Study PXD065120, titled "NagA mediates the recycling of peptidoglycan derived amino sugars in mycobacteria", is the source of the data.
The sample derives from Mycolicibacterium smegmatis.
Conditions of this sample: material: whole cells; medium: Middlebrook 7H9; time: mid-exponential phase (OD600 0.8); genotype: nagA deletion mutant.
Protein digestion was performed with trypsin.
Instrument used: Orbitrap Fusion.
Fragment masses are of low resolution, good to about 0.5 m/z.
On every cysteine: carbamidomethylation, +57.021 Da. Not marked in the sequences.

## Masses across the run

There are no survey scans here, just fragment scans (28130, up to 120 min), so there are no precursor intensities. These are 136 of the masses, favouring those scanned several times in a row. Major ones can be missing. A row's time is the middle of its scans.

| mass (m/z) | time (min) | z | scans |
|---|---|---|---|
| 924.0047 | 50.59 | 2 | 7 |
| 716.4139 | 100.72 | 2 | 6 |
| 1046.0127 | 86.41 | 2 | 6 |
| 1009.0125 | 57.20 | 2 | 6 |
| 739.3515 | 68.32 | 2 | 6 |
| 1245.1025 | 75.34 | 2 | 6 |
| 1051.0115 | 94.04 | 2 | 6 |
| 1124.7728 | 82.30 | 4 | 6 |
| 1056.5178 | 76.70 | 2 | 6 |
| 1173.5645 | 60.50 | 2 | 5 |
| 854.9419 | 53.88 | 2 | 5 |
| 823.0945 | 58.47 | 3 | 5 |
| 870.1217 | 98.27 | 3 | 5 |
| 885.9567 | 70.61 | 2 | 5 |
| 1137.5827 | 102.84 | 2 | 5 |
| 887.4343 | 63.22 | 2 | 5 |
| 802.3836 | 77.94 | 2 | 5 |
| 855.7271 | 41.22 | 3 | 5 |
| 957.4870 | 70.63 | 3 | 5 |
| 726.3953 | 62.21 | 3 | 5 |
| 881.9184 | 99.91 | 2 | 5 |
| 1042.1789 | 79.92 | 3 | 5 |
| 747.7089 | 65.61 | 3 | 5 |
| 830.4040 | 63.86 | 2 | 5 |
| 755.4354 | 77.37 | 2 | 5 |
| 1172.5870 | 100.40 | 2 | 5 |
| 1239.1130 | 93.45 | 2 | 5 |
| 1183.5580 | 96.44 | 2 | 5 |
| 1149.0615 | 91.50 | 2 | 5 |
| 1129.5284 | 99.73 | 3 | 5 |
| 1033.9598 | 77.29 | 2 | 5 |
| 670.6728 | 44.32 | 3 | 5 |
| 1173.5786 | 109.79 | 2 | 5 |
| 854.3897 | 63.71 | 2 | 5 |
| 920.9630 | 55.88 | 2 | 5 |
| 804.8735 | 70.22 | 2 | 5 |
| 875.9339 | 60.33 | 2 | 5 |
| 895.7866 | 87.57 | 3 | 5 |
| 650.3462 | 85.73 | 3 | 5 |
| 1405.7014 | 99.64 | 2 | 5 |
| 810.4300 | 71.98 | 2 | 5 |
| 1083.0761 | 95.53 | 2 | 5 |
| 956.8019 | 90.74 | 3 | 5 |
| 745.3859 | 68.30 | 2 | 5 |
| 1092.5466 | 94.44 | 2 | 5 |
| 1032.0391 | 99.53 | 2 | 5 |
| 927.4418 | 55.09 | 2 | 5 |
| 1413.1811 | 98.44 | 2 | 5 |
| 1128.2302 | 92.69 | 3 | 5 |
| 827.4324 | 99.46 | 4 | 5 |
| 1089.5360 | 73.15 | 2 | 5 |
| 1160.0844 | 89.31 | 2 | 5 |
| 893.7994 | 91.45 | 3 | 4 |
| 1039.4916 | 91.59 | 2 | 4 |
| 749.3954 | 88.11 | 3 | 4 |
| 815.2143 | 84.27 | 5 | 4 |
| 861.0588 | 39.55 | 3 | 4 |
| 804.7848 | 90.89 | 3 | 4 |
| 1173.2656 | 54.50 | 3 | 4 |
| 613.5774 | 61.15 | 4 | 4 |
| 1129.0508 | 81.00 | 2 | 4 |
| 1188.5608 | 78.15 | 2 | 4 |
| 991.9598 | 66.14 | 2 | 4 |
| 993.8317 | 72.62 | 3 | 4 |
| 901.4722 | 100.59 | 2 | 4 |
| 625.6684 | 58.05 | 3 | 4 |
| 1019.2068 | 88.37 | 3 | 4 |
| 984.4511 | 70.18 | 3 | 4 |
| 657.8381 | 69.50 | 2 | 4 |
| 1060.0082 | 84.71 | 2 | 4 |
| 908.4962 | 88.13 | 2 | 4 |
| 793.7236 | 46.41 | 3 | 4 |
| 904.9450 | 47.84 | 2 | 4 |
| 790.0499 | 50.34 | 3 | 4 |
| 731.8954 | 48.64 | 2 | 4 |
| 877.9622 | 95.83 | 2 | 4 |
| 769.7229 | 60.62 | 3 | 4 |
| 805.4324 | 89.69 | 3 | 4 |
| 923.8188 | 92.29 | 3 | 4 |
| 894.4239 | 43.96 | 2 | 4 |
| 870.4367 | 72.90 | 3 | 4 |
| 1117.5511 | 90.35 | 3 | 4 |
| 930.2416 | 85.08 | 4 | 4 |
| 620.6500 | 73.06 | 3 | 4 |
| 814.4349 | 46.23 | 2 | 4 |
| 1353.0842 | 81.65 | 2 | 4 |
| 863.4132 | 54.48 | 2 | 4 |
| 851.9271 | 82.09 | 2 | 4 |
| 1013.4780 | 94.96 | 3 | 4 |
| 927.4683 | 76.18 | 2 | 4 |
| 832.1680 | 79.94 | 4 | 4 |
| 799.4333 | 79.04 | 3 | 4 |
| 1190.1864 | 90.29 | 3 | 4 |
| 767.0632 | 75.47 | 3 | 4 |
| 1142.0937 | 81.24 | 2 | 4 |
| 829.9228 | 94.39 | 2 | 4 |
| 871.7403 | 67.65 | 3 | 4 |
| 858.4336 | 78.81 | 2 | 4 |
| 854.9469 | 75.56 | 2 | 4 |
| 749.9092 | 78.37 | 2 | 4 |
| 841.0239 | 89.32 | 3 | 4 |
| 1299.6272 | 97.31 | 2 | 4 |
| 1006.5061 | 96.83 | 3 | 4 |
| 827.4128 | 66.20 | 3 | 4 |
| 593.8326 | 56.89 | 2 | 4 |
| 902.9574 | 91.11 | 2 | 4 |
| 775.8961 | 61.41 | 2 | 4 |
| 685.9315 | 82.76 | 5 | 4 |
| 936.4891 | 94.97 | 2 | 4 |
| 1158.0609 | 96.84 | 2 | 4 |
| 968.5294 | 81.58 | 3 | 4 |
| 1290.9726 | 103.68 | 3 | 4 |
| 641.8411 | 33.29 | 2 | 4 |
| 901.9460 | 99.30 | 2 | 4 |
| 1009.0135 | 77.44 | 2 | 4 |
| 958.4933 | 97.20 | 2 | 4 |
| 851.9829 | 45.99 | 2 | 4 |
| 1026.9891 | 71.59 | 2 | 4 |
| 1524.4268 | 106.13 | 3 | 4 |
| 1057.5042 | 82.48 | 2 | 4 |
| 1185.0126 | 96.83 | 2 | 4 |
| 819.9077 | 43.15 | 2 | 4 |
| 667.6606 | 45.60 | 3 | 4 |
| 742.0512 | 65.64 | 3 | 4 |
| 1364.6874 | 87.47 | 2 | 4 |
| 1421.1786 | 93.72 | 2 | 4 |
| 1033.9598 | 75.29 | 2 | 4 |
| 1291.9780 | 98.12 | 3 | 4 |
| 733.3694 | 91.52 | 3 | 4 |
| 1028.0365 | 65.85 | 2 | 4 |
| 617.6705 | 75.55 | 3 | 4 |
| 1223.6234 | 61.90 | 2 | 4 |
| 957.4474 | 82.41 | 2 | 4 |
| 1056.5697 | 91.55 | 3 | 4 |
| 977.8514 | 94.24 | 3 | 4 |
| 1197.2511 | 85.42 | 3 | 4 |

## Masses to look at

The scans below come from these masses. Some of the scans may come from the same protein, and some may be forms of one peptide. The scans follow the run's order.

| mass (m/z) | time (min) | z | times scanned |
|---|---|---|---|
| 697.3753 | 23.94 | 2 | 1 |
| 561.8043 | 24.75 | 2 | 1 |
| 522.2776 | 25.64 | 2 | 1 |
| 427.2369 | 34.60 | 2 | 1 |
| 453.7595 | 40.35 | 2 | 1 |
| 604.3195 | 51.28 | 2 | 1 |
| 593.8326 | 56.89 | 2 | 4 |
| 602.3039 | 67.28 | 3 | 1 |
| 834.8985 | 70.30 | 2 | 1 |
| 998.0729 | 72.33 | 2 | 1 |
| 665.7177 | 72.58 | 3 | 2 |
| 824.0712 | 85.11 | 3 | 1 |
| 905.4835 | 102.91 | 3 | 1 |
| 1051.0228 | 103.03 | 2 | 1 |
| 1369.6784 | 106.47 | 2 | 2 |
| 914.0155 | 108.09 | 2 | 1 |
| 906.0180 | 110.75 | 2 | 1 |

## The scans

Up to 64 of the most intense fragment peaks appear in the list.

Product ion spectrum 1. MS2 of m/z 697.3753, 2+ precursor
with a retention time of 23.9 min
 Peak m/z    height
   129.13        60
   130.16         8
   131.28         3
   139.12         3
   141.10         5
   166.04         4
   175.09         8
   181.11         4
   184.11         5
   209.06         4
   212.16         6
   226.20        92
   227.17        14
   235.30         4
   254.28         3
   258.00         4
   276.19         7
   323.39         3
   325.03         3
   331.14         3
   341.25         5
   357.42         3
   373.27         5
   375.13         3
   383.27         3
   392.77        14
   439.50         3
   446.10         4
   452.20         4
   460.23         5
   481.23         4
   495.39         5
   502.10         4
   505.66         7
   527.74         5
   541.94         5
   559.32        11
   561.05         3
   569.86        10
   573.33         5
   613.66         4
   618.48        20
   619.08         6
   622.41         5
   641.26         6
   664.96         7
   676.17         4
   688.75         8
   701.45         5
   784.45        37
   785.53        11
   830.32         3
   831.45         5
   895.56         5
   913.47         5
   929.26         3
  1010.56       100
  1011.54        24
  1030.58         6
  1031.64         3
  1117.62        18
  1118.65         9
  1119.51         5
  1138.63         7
Best candidate: SAPKPEPGAPLSSR (99%)
Source protein: Homotrimeric NAD(P)H:flavin mononucleotide oxidoreductase (MSMEG_3955, A0QZA6)
Peak annotations: 141.10 [b2-H2O], 175.09 [y1], 331.14 [y3-H2O], 392.77 [y8++], 481.23 [b5], 559.32 [y5], 569.86 [y11++], 618.48 [y12++], 784.45 [y8], 785.53 [y8 isotope], 895.56 [y9-H2O], 913.47 [y9], 1010.56 [y10], 1011.54 [y10 isotope], 1138.63 [y11]

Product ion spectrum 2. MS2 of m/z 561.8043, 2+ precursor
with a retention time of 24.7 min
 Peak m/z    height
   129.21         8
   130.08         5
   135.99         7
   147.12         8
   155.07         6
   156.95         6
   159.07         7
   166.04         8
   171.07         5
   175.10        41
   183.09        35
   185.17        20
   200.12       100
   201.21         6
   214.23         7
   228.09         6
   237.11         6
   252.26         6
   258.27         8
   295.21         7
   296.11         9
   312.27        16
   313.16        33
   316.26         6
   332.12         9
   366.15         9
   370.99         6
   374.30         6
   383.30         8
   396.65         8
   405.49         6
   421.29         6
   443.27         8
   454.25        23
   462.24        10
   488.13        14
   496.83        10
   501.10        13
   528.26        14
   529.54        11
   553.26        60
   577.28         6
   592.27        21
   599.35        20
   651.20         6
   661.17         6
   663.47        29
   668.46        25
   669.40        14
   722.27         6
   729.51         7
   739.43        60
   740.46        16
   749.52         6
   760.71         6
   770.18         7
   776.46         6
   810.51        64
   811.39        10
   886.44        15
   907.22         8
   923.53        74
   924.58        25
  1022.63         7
Best candidate: AQLAADVAAHR (99%)
Source protein: YhaN AAA domain-containing protein (MSMEG_5002, A0R266)
Peak annotations: 175.10 [y1], 183.09 [b2-NH3], 200.12 [b2], 296.11 [b3-NH3], 312.27 [y2], 313.16 [b3], 366.15 [b4-H2O or y3-NH3], 383.30 [y3], 454.25 [y4], 462.24 [y9++], 668.46 [y6], 669.40 [b7], 739.43 [y7], 740.46 [b8], 810.51 [y8], 923.53 [y9], 924.58 [y9 isotope]

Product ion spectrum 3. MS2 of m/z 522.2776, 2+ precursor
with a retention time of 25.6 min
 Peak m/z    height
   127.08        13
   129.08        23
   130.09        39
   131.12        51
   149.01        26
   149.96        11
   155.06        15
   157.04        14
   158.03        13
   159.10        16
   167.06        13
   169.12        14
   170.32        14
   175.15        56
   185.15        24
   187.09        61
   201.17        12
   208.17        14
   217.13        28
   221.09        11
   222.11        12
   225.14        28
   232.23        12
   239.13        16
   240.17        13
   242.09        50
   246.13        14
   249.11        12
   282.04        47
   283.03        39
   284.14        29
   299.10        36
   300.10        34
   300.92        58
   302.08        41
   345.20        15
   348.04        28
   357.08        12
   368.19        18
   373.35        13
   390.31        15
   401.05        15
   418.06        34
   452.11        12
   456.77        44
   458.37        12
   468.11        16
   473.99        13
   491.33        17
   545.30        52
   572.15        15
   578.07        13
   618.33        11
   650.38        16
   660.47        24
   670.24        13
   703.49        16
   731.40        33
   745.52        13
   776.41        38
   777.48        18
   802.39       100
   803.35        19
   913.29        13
Best candidate: LQAADAEVAR (99%)
Source protein: YhaN AAA domain-containing protein (MSMEG_5002, A0R266)
Peak annotations: 175.15 [y1], 225.14 [b2-NH3], 242.09 [b2], 246.13 [y2], 345.20 [y3], 545.30 [y5], 660.47 [y6], 731.40 [y7], 802.39 [y8], 803.35 [y8 isotope]

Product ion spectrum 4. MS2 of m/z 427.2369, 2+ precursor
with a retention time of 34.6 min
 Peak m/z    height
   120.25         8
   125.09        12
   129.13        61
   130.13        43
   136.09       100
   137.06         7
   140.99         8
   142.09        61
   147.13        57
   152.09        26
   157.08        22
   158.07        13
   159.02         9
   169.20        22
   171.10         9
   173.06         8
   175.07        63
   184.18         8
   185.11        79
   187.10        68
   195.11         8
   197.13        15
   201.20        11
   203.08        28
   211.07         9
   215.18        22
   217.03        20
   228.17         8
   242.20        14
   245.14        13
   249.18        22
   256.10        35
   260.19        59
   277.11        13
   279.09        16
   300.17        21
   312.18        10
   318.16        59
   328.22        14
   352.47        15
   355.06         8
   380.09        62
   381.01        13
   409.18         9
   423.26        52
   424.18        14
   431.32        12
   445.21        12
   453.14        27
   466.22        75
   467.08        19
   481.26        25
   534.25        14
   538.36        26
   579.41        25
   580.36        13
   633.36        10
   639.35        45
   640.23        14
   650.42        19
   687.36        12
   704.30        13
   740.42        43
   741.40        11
Best candidate: LTTDYLK (99%)
Source protein: Acyl-CoA dehydrogenase domain protein (MSMEG_6512, A0R6D7)
Peak annotations: 129.13 [y1-H2O], 136.09 [Imm-Y], 147.13 [y1], 187.10 [a2], 197.13 [b2-H2O], 215.18 [b2], 242.20 [y2-H2O], 260.19 [y2], 423.26 [y3], 424.18 [y3 isotope], 431.32 [b4], 538.36 [y4], 639.35 [y5], 640.23 [y5 isotope], 740.42 [y6], 741.40 [y6 isotope]

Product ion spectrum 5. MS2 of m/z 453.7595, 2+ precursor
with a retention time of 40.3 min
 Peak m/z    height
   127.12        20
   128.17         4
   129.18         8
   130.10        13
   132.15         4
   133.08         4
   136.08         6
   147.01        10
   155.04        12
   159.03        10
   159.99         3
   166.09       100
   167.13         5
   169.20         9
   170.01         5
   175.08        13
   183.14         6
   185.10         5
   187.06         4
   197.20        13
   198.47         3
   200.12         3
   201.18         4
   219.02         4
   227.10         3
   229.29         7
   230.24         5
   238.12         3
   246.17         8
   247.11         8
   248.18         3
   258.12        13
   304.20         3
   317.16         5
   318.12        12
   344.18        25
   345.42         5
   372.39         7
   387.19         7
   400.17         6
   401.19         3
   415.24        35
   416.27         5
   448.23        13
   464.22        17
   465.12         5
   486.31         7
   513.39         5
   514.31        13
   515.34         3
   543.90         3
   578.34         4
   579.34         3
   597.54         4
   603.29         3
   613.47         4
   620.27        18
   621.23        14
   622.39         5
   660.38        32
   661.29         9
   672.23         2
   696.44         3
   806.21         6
Best candidate: VM(ox)PVFAVK (99%)
Source protein: Cytochrome bc1 complex cytochrome b subunit (MSMEG_4263, A0R052)
Peak annotations: 130.10 [y1-NH3], 147.01 [y1], 219.02 [a2], 246.17 [y2], 247.11 [b2], 317.16 [y3], 344.18 [b3], 415.24 [a4], 464.22 [y4], 465.12 [y4 isotope], 660.38 [y6]

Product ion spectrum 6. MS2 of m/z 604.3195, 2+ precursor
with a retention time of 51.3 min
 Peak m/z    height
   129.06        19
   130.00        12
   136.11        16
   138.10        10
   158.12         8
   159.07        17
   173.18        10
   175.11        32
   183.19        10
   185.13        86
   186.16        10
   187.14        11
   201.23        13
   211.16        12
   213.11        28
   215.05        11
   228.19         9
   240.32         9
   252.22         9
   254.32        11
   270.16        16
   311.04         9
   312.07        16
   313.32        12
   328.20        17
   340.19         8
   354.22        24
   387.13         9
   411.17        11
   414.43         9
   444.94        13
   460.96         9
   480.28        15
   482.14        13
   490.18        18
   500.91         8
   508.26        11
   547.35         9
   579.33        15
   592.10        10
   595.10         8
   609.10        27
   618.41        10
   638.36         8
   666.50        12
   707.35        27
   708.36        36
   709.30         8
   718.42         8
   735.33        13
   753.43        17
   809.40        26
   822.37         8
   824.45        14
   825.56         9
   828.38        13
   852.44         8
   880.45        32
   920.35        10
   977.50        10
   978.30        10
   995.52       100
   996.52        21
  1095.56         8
Best candidate: LVDATVETFGR (99%)
Source protein: 2-deoxy-D-gluconate 3-dehydrogenase (MSMEG_4117, A0QZR1)
Peak annotations: 158.12 [y1-NH3], 175.11 [y1], 185.13 [a2], 213.11 [b2], 328.20 [b3], 480.28 [y4], 708.36 [y6], 709.30 [y6 isotope], 809.40 [y7], 880.45 [y8], 977.50 [y9-H2O], 995.52 [y9], 996.52 [y9 isotope]

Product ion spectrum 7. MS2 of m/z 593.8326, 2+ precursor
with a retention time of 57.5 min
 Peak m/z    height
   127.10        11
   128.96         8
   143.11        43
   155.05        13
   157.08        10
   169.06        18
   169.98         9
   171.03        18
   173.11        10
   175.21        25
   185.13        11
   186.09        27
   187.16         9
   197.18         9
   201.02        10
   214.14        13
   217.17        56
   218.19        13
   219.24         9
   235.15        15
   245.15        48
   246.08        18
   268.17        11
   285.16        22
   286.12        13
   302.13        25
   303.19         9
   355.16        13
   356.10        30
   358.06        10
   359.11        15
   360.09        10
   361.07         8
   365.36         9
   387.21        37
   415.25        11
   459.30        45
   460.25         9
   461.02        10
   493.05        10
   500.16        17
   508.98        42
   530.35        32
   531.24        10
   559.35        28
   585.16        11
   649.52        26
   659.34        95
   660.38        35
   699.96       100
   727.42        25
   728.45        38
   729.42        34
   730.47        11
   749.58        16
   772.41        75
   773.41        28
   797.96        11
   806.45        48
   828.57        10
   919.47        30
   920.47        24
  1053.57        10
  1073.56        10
Best candidate: LGPFIEAGVQR (99%)
Source protein: Monooxygenase (MSMEG_0702, A0QQC1)
Peak annotations: 143.11 [a2], 157.08 [y1-H2O], 171.03 [b2], 175.21 [y1], 268.17 [b3], 285.16 [y2-H2O], 303.19 [y2], 387.21 [y7++ or a4], 415.25 [b4], 459.30 [y4], 460.25 [y4 isotope], 508.98 [y9++], 530.35 [y5], 531.24 [y5 isotope], 659.34 [y6], 660.38 [y6 isotope], 728.45 [b7], 772.41 [y7], 773.41 [y7 isotope], 919.47 [y8], 1073.56 [y10]

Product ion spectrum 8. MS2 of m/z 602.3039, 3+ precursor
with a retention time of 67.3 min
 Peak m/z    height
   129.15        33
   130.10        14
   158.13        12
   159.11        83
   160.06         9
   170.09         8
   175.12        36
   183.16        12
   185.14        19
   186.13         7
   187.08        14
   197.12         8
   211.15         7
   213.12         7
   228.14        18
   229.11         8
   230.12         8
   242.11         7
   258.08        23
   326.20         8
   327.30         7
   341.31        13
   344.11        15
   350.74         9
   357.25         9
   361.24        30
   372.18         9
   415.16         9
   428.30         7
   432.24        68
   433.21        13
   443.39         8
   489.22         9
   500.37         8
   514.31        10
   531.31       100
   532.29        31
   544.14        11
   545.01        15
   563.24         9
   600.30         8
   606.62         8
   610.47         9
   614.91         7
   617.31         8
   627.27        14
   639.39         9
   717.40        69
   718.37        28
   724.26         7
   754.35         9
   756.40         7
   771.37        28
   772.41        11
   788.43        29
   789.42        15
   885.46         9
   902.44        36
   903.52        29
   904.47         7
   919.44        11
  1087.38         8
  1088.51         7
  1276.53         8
Best candidate: KIVSDGNGMNAWVAWR selected as M+1 (90%)
Source protein: Lysozyme C (LYZ, P00698, Gallus gallus), a common contaminant
Peak annotations: 158.13 [y1-NH3], 159.11 [Imm-W], 175.12 [y1], 242.11 [b2], 341.31 [b3], 344.11 [y2-NH3], 361.24 [y2], 415.16 [y3-NH3], 428.30 [b4], 432.24 [y3], 433.21 [y3 isotope], 514.31 [y4-NH3], 531.31 [y4], 532.29 [y4 isotope], 544.14 [b11++], 600.30 [b6], 717.40 [y5], 718.37 [y5 isotope], 754.35 [b8-NH3], 771.37 [b8], 772.41 [b8 isotope], 788.43 [y6], 789.42 [y6 isotope], 885.46 [y7-NH3 or b9-NH3], 902.44 [y7 or b9], 1087.38 [b11]

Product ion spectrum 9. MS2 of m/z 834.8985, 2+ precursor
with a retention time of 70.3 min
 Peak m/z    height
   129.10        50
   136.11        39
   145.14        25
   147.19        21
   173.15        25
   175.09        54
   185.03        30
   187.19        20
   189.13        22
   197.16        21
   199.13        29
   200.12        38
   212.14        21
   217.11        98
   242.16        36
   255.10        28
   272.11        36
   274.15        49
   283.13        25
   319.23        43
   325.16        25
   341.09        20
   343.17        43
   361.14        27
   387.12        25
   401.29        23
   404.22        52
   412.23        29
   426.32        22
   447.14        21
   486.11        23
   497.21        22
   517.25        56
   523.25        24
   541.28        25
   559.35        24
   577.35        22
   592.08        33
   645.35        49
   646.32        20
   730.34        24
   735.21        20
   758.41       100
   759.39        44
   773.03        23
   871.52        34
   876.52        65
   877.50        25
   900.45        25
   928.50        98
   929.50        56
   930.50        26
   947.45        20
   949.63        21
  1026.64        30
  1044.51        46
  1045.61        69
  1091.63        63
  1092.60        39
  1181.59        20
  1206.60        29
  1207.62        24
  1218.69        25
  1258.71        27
Best candidate: TDGGDDVLVCSYVLR (30%) / TPSSFGGSGRSSRDNR selected as M+1 (20%)
Source protein: DUF8174 domain-containing protein (MSMEG_4271, A0R060), if the peptide is right
Peak annotations (first sequence): 136.11 [Imm-Y], 175.09 [y1], 189.13 [a2], 199.13 [b2-H2O], 217.11 [b2], 274.15 [b3], 387.12 [y3], 1206.60 [y10-NH3], 1207.62 [y10-NH3 isotope]

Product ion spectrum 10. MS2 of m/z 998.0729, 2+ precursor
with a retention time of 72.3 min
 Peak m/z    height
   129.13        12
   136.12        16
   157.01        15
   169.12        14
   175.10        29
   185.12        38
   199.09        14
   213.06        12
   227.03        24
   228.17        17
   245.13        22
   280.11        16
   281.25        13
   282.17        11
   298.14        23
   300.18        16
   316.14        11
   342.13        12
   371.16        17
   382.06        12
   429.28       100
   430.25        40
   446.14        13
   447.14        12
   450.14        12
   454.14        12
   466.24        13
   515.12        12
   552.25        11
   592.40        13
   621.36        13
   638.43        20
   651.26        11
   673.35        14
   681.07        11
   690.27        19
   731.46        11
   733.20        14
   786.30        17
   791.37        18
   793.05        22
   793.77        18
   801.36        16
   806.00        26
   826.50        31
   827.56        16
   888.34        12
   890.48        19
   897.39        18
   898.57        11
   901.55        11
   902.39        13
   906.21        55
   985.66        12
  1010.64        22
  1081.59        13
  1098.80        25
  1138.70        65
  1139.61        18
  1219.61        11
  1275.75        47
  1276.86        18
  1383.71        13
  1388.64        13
Best candidate: LAPEPVLHGALAPGAIIAER (99%)
Source protein: Acyl-CoA dehydrogenase domain protein (MSMEG_6512, A0R6D7)
Peak annotations: 175.10 [y1], 185.12 [b2], 282.17 [b3], 638.43 [y13++], 793.05 [y16++], 826.50 [y8], 827.56 [y8 isotope], 906.21 [y18++], 985.66 [b10], 1010.64 [y10], 1081.59 [y11], 1098.80 [b11], 1138.70 [y12], 1139.61 [y12 isotope], 1275.75 [y13], 1276.86 [y13 isotope]

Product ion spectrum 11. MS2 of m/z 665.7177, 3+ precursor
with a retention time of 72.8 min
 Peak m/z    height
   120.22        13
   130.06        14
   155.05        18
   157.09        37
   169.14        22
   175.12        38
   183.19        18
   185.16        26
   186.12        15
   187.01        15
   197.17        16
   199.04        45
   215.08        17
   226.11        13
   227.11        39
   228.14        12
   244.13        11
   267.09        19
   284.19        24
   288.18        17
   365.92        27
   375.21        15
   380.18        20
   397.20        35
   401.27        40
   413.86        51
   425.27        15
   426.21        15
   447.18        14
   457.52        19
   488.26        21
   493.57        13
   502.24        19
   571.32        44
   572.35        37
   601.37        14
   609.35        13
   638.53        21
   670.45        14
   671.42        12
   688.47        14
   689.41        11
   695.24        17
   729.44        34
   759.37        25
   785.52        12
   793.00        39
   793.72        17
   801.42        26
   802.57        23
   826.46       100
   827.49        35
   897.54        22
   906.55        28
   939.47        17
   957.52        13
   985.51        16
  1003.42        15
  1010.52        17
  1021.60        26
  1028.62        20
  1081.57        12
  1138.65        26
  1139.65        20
Same neutral mass as scan 10, at another charge and at about the same time. The peaks in common include that scan's b10, y1, y8, y10, y11, y12, y13++ and y16++.
Best candidate: LAPEPVLHGALAPGAIIAER (99%)
Source protein: Acyl-CoA dehydrogenase domain protein (MSMEG_6512, A0R6D7)
Peak annotations: 157.09 [a2 or y1-H2O], 175.12 [y1], 185.16 [b2], 375.21 [y3], 413.86 [y8++], 426.21 [y13+++], 488.26 [y4], 493.57 [b10++], 601.37 [y5], 638.53 [y13++], 695.24 [y14++], 729.44 [y7], 793.00 [y16++], 826.46 [y8], 827.49 [y8 isotope], 897.54 [y9], 985.51 [b10], 1010.52 [y10], 1081.57 [y11], 1138.65 [y12], 1139.65 [y12 isotope]

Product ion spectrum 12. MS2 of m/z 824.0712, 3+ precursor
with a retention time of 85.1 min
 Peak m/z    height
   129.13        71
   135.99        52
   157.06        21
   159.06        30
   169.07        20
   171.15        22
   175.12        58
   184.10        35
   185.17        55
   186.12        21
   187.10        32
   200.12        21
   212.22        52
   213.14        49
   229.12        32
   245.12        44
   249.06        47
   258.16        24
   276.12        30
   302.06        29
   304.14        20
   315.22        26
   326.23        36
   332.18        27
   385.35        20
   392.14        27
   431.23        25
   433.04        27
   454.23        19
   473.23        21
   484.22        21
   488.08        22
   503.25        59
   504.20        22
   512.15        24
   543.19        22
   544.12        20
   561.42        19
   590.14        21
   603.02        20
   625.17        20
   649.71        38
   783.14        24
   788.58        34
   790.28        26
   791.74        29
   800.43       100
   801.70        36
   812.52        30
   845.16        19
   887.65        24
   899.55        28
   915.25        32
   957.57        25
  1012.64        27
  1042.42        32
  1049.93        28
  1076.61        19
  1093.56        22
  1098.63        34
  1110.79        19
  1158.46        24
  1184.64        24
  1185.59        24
Best candidate: RHYSAWPVSHSDIAMMGARAAR (65%) / M(ox)KPFEEISGDEWDKLFAVNAK (15%)
Source protein: Homotrimeric NAD(P)H:flavin mononucleotide oxidoreductase (MSMEG_3955, A0QZA6), if the peptide is right
Peak annotations (first sequence): 129.13 [a1], 135.99 [Imm-Y], 157.06 [y1-H2O], 159.06 [Imm-W], 175.12 [y1], 229.12 [b3++ or y2-NH3], 276.12 [b2-H2O], 473.23 [y4], 625.17 [y12++]

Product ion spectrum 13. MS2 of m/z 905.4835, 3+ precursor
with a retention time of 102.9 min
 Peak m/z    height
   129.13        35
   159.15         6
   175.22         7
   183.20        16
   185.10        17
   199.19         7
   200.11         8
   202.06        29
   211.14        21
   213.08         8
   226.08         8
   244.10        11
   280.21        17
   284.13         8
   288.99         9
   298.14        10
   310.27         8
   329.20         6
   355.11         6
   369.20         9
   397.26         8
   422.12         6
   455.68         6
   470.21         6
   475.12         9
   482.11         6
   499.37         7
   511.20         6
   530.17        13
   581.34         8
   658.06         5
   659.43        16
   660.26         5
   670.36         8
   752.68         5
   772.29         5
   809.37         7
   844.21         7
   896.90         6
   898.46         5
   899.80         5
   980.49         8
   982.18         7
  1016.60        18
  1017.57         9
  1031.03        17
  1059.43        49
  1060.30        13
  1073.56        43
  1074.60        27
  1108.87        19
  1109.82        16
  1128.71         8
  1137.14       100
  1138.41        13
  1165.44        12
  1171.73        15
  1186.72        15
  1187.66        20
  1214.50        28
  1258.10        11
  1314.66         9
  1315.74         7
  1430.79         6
Best candidate: SNSPLVGTSTEIVDKLGPFIEAGVQR (99%)
Source protein: Monooxygenase (MSMEG_0702, A0QQC1)
Peak annotations: 175.22 [y1], 185.10 [b2-NH3], 202.06 [b2], 369.20 [b4-NH3], 499.37 [b5], 581.34 [b6-NH3], 658.06 [y12++], 659.43 [y6], 660.26 [y6 isotope], 898.46 [b18++], 899.80 [prec-H2O+++], 980.49 [y18++], 1016.60 [y9], 1017.57 [y9 isotope], 1031.03 [y19++], 1059.43 [y20++], 1073.56 [b11 or y10], 1108.87 [y21++], 1128.71 [b22++], 1165.44 [y22++], 1186.72 [y11], 1314.66 [y12 or y25++]

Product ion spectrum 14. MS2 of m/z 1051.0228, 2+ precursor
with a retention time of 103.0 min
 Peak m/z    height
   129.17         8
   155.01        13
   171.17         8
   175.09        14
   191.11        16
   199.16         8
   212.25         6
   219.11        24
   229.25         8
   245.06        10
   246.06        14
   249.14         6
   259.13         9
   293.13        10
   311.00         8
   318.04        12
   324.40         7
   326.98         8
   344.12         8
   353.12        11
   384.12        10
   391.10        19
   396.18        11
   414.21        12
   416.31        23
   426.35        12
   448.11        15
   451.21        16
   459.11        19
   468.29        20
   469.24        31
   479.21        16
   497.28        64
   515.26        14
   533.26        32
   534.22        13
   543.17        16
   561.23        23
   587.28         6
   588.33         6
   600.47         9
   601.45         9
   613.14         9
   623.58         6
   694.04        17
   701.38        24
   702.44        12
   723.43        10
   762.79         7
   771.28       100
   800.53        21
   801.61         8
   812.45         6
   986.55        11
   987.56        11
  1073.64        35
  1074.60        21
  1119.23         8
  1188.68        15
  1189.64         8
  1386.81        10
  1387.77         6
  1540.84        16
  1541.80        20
Best candidate: M(ox)AGDGLPGPTDSWVTLAGIAR (99%)
Source protein: Monooxygenase (MSMEG_0702, A0QQC1)
Peak annotations: 175.09 [y1], 191.11 [a2], 219.11 [b2], 229.25 [y2-NH3], 246.06 [y2], 259.13 [b3-NH3], 391.10 [b4], 416.31 [y4], 448.11 [b5], 469.24 [y5-H2O], 533.26 [a6], 543.17 [b6-H2O], 561.23 [b6], 600.47 [y6], 694.04 [y13++], 701.38 [y7], 702.44 [y7 isotope], 771.28 [y15++], 800.53 [y8], 801.61 [y8 isotope], 812.45 [b9], 986.55 [y9], 1073.64 [y10], 1074.60 [y10 isotope], 1188.68 [y11], 1189.64 [y11 isotope], 1386.81 [y13], 1387.77 [y13 isotope], 1540.84 [y15]

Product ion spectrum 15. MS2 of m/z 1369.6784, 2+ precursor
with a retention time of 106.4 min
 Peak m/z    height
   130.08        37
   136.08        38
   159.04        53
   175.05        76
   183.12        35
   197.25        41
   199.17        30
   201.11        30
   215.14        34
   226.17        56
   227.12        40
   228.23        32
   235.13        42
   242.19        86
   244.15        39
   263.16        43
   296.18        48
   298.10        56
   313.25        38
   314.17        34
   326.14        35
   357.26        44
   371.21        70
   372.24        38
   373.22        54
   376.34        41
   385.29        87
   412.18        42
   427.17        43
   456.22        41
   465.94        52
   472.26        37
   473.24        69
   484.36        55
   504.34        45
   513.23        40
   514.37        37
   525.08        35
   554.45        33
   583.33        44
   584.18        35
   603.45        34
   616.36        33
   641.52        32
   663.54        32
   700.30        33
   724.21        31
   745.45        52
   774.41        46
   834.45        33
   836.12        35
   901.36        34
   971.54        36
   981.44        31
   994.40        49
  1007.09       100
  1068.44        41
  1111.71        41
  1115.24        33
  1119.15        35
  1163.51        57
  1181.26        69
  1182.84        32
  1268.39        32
Best candidate: VYLQVLDMSDLDHVEFFANEVVR (90%)
Source protein: Monooxygenase (MSMEG_0702, A0QQC1)
Peak annotations: 136.08 [Imm-Y], 175.05 [y1], 235.13 [a2], 263.16 [b2], 373.22 [y3], 376.34 [b3], 504.34 [b4], 603.45 [b5], 616.36 [y5], 834.45 [y7], 981.44 [y8]

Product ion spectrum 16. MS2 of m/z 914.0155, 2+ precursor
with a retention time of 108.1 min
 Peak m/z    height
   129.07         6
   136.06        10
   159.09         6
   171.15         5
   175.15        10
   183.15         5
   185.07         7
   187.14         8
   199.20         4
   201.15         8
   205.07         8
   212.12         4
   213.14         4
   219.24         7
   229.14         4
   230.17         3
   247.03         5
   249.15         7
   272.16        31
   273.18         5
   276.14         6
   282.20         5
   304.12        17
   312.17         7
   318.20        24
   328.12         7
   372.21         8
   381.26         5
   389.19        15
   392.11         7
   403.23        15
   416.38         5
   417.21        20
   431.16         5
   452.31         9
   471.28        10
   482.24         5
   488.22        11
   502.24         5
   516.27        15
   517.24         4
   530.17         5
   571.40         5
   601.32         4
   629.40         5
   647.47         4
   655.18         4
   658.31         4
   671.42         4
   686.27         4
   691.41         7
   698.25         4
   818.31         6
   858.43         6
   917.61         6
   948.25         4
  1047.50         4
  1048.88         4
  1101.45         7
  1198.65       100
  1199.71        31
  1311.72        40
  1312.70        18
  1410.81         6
Best candidate: IGM(ox)VVLPAIVYFVAYR (99%)
Source protein: Cytochrome bc1 complex cytochrome b subunit (MSMEG_4263, A0R052)
Peak annotations: 136.06 [Imm-Y], 171.15 [b2], 175.15 [y1], 318.20 [b3], 389.19 [a4], 392.11 [y3-NH3], 417.21 [b4], 488.22 [a5], 516.27 [b5], 517.24 [b5 isotope], 601.32 [a6], 629.40 [b6], 818.31 [y6], 917.61 [y7], 1198.65 [y10], 1199.71 [y10 isotope], 1311.72 [y11], 1312.70 [y11 isotope], 1410.81 [y12]

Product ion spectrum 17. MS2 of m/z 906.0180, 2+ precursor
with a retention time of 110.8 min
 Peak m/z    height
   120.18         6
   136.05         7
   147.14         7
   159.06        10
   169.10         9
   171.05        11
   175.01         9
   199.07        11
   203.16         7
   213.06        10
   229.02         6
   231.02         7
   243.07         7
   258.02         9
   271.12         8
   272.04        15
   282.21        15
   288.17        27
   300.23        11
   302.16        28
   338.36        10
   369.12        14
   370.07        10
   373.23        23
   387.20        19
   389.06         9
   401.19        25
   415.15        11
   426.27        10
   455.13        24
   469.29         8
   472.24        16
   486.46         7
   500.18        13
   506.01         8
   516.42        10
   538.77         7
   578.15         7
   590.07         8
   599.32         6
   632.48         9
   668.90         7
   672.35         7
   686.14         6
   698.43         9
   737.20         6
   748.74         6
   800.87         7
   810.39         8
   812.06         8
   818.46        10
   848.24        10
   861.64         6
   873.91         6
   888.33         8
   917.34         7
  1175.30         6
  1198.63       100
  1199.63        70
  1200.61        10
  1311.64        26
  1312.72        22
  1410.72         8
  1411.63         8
Compared with scan 16, this peptide measures about 15.99 Da lighter. Recurring here: scan 16's b2, y1, y6, y7, y10, y11 and y12. Moved by the same mass: that scan's b3 to 302.16, b4 to 401.19, b5 to 500.18.
Best candidate: IGMVVLPAIVYFVAYR (99%)
Source protein: Cytochrome bc1 complex cytochrome b subunit (MSMEG_4263, A0R052)
Peak annotations: 120.18 [Imm-F], 136.05 [Imm-Y], 171.05 [b2], 175.01 [y1], 302.16 [b3], 373.23 [a4], 401.19 [b4], 472.24 [a5], 500.18 [b5], 818.46 [y6], 917.34 [y7], 1198.63 [y10], 1199.63 [y10 isotope], 1311.64 [y11], 1312.72 [y11 isotope], 1410.72 [y12], 1411.63 [y12 isotope]

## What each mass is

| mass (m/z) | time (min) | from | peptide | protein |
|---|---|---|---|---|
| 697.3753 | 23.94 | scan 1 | SAPKPEPGAPLSSR | Homotrimeric NAD(P)H:flavin mononucleotide oxidoreductase (A0QZA6) |
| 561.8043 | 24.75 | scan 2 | AQLAADVAAHR | YhaN AAA domain-containing protein (A0R266) |
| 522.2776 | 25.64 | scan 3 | LQAADAEVAR | YhaN AAA domain-containing protein (A0R266) |
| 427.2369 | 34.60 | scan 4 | LTTDYLK | Acyl-CoA dehydrogenase domain protein (A0R6D7) |
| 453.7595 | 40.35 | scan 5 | VM(ox)PVFAVK | Cytochrome bc1 complex cytochrome b subunit (A0R052) |
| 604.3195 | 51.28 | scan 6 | LVDATVETFGR | 2-deoxy-D-gluconate 3-dehydrogenase (A0QZR1) |
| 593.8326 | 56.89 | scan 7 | LGPFIEAGVQR | Monooxygenase (A0QQC1) |
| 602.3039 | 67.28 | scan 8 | KIVSDGNGMNAWVAWR selected as M+1 | LYZ of Gallus gallus, a contaminant |
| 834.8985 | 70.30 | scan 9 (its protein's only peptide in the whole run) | TDGGDDVLVCSYVLR (only a guess) | DUF8174 domain-containing protein (A0R060), if the peptide is right (rests on one peptide) |
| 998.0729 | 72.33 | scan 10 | LAPEPVLHGALAPGAIIAER | Acyl-CoA dehydrogenase domain protein (A0R6D7) |
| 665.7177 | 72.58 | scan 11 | LAPEPVLHGALAPGAIIAER | Acyl-CoA dehydrogenase domain protein (A0R6D7) |
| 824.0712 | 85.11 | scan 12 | RHYSAWPVSHSDIAMMGARAAR (uncertain) | Homotrimeric NAD(P)H:flavin mononucleotide oxidoreductase (A0QZA6), if the peptide is right |
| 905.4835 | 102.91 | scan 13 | SNSPLVGTSTEIVDKLGPFIEAGVQR | Monooxygenase (A0QQC1) |
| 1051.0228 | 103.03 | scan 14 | M(ox)AGDGLPGPTDSWVTLAGIAR | Monooxygenase (A0QQC1) |
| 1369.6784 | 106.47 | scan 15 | VYLQVLDMSDLDHVEFFANEVVR | Monooxygenase (A0QQC1) |
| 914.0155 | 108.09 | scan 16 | IGM(ox)VVLPAIVYFVAYR | Cytochrome bc1 complex cytochrome b subunit (A0R052) |
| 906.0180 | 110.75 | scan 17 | IGMVVLPAIVYFVAYR | Cytochrome bc1 complex cytochrome b subunit (A0R052) |

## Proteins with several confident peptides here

- Scans 2 and 3: 2 peptides of YhaN AAA domain-containing protein (MSMEG_5002, A0R266). These scans cover residues 202-211 and 562-572 of its 877 residues.
- Scans 4, 10 and 11: 2 peptides of Acyl-CoA dehydrogenase domain protein (MSMEG_6512, A0R6D7). These scans cover residues 77-96 and 244-250 of its 369 residues.
- Scans 5, 16 and 17: 2 peptides of Cytochrome bc1 complex cytochrome b subunit (MSMEG_4263, A0R052). These scans cover residues 253-260 and 413-428 of its 546 residues.
- Scans 7, 13, 14 and 15: 4 peptides of Monooxygenase (MSMEG_0702, A0QQC1). These scans cover residues 42-62 and 259-307 of its 310 residues.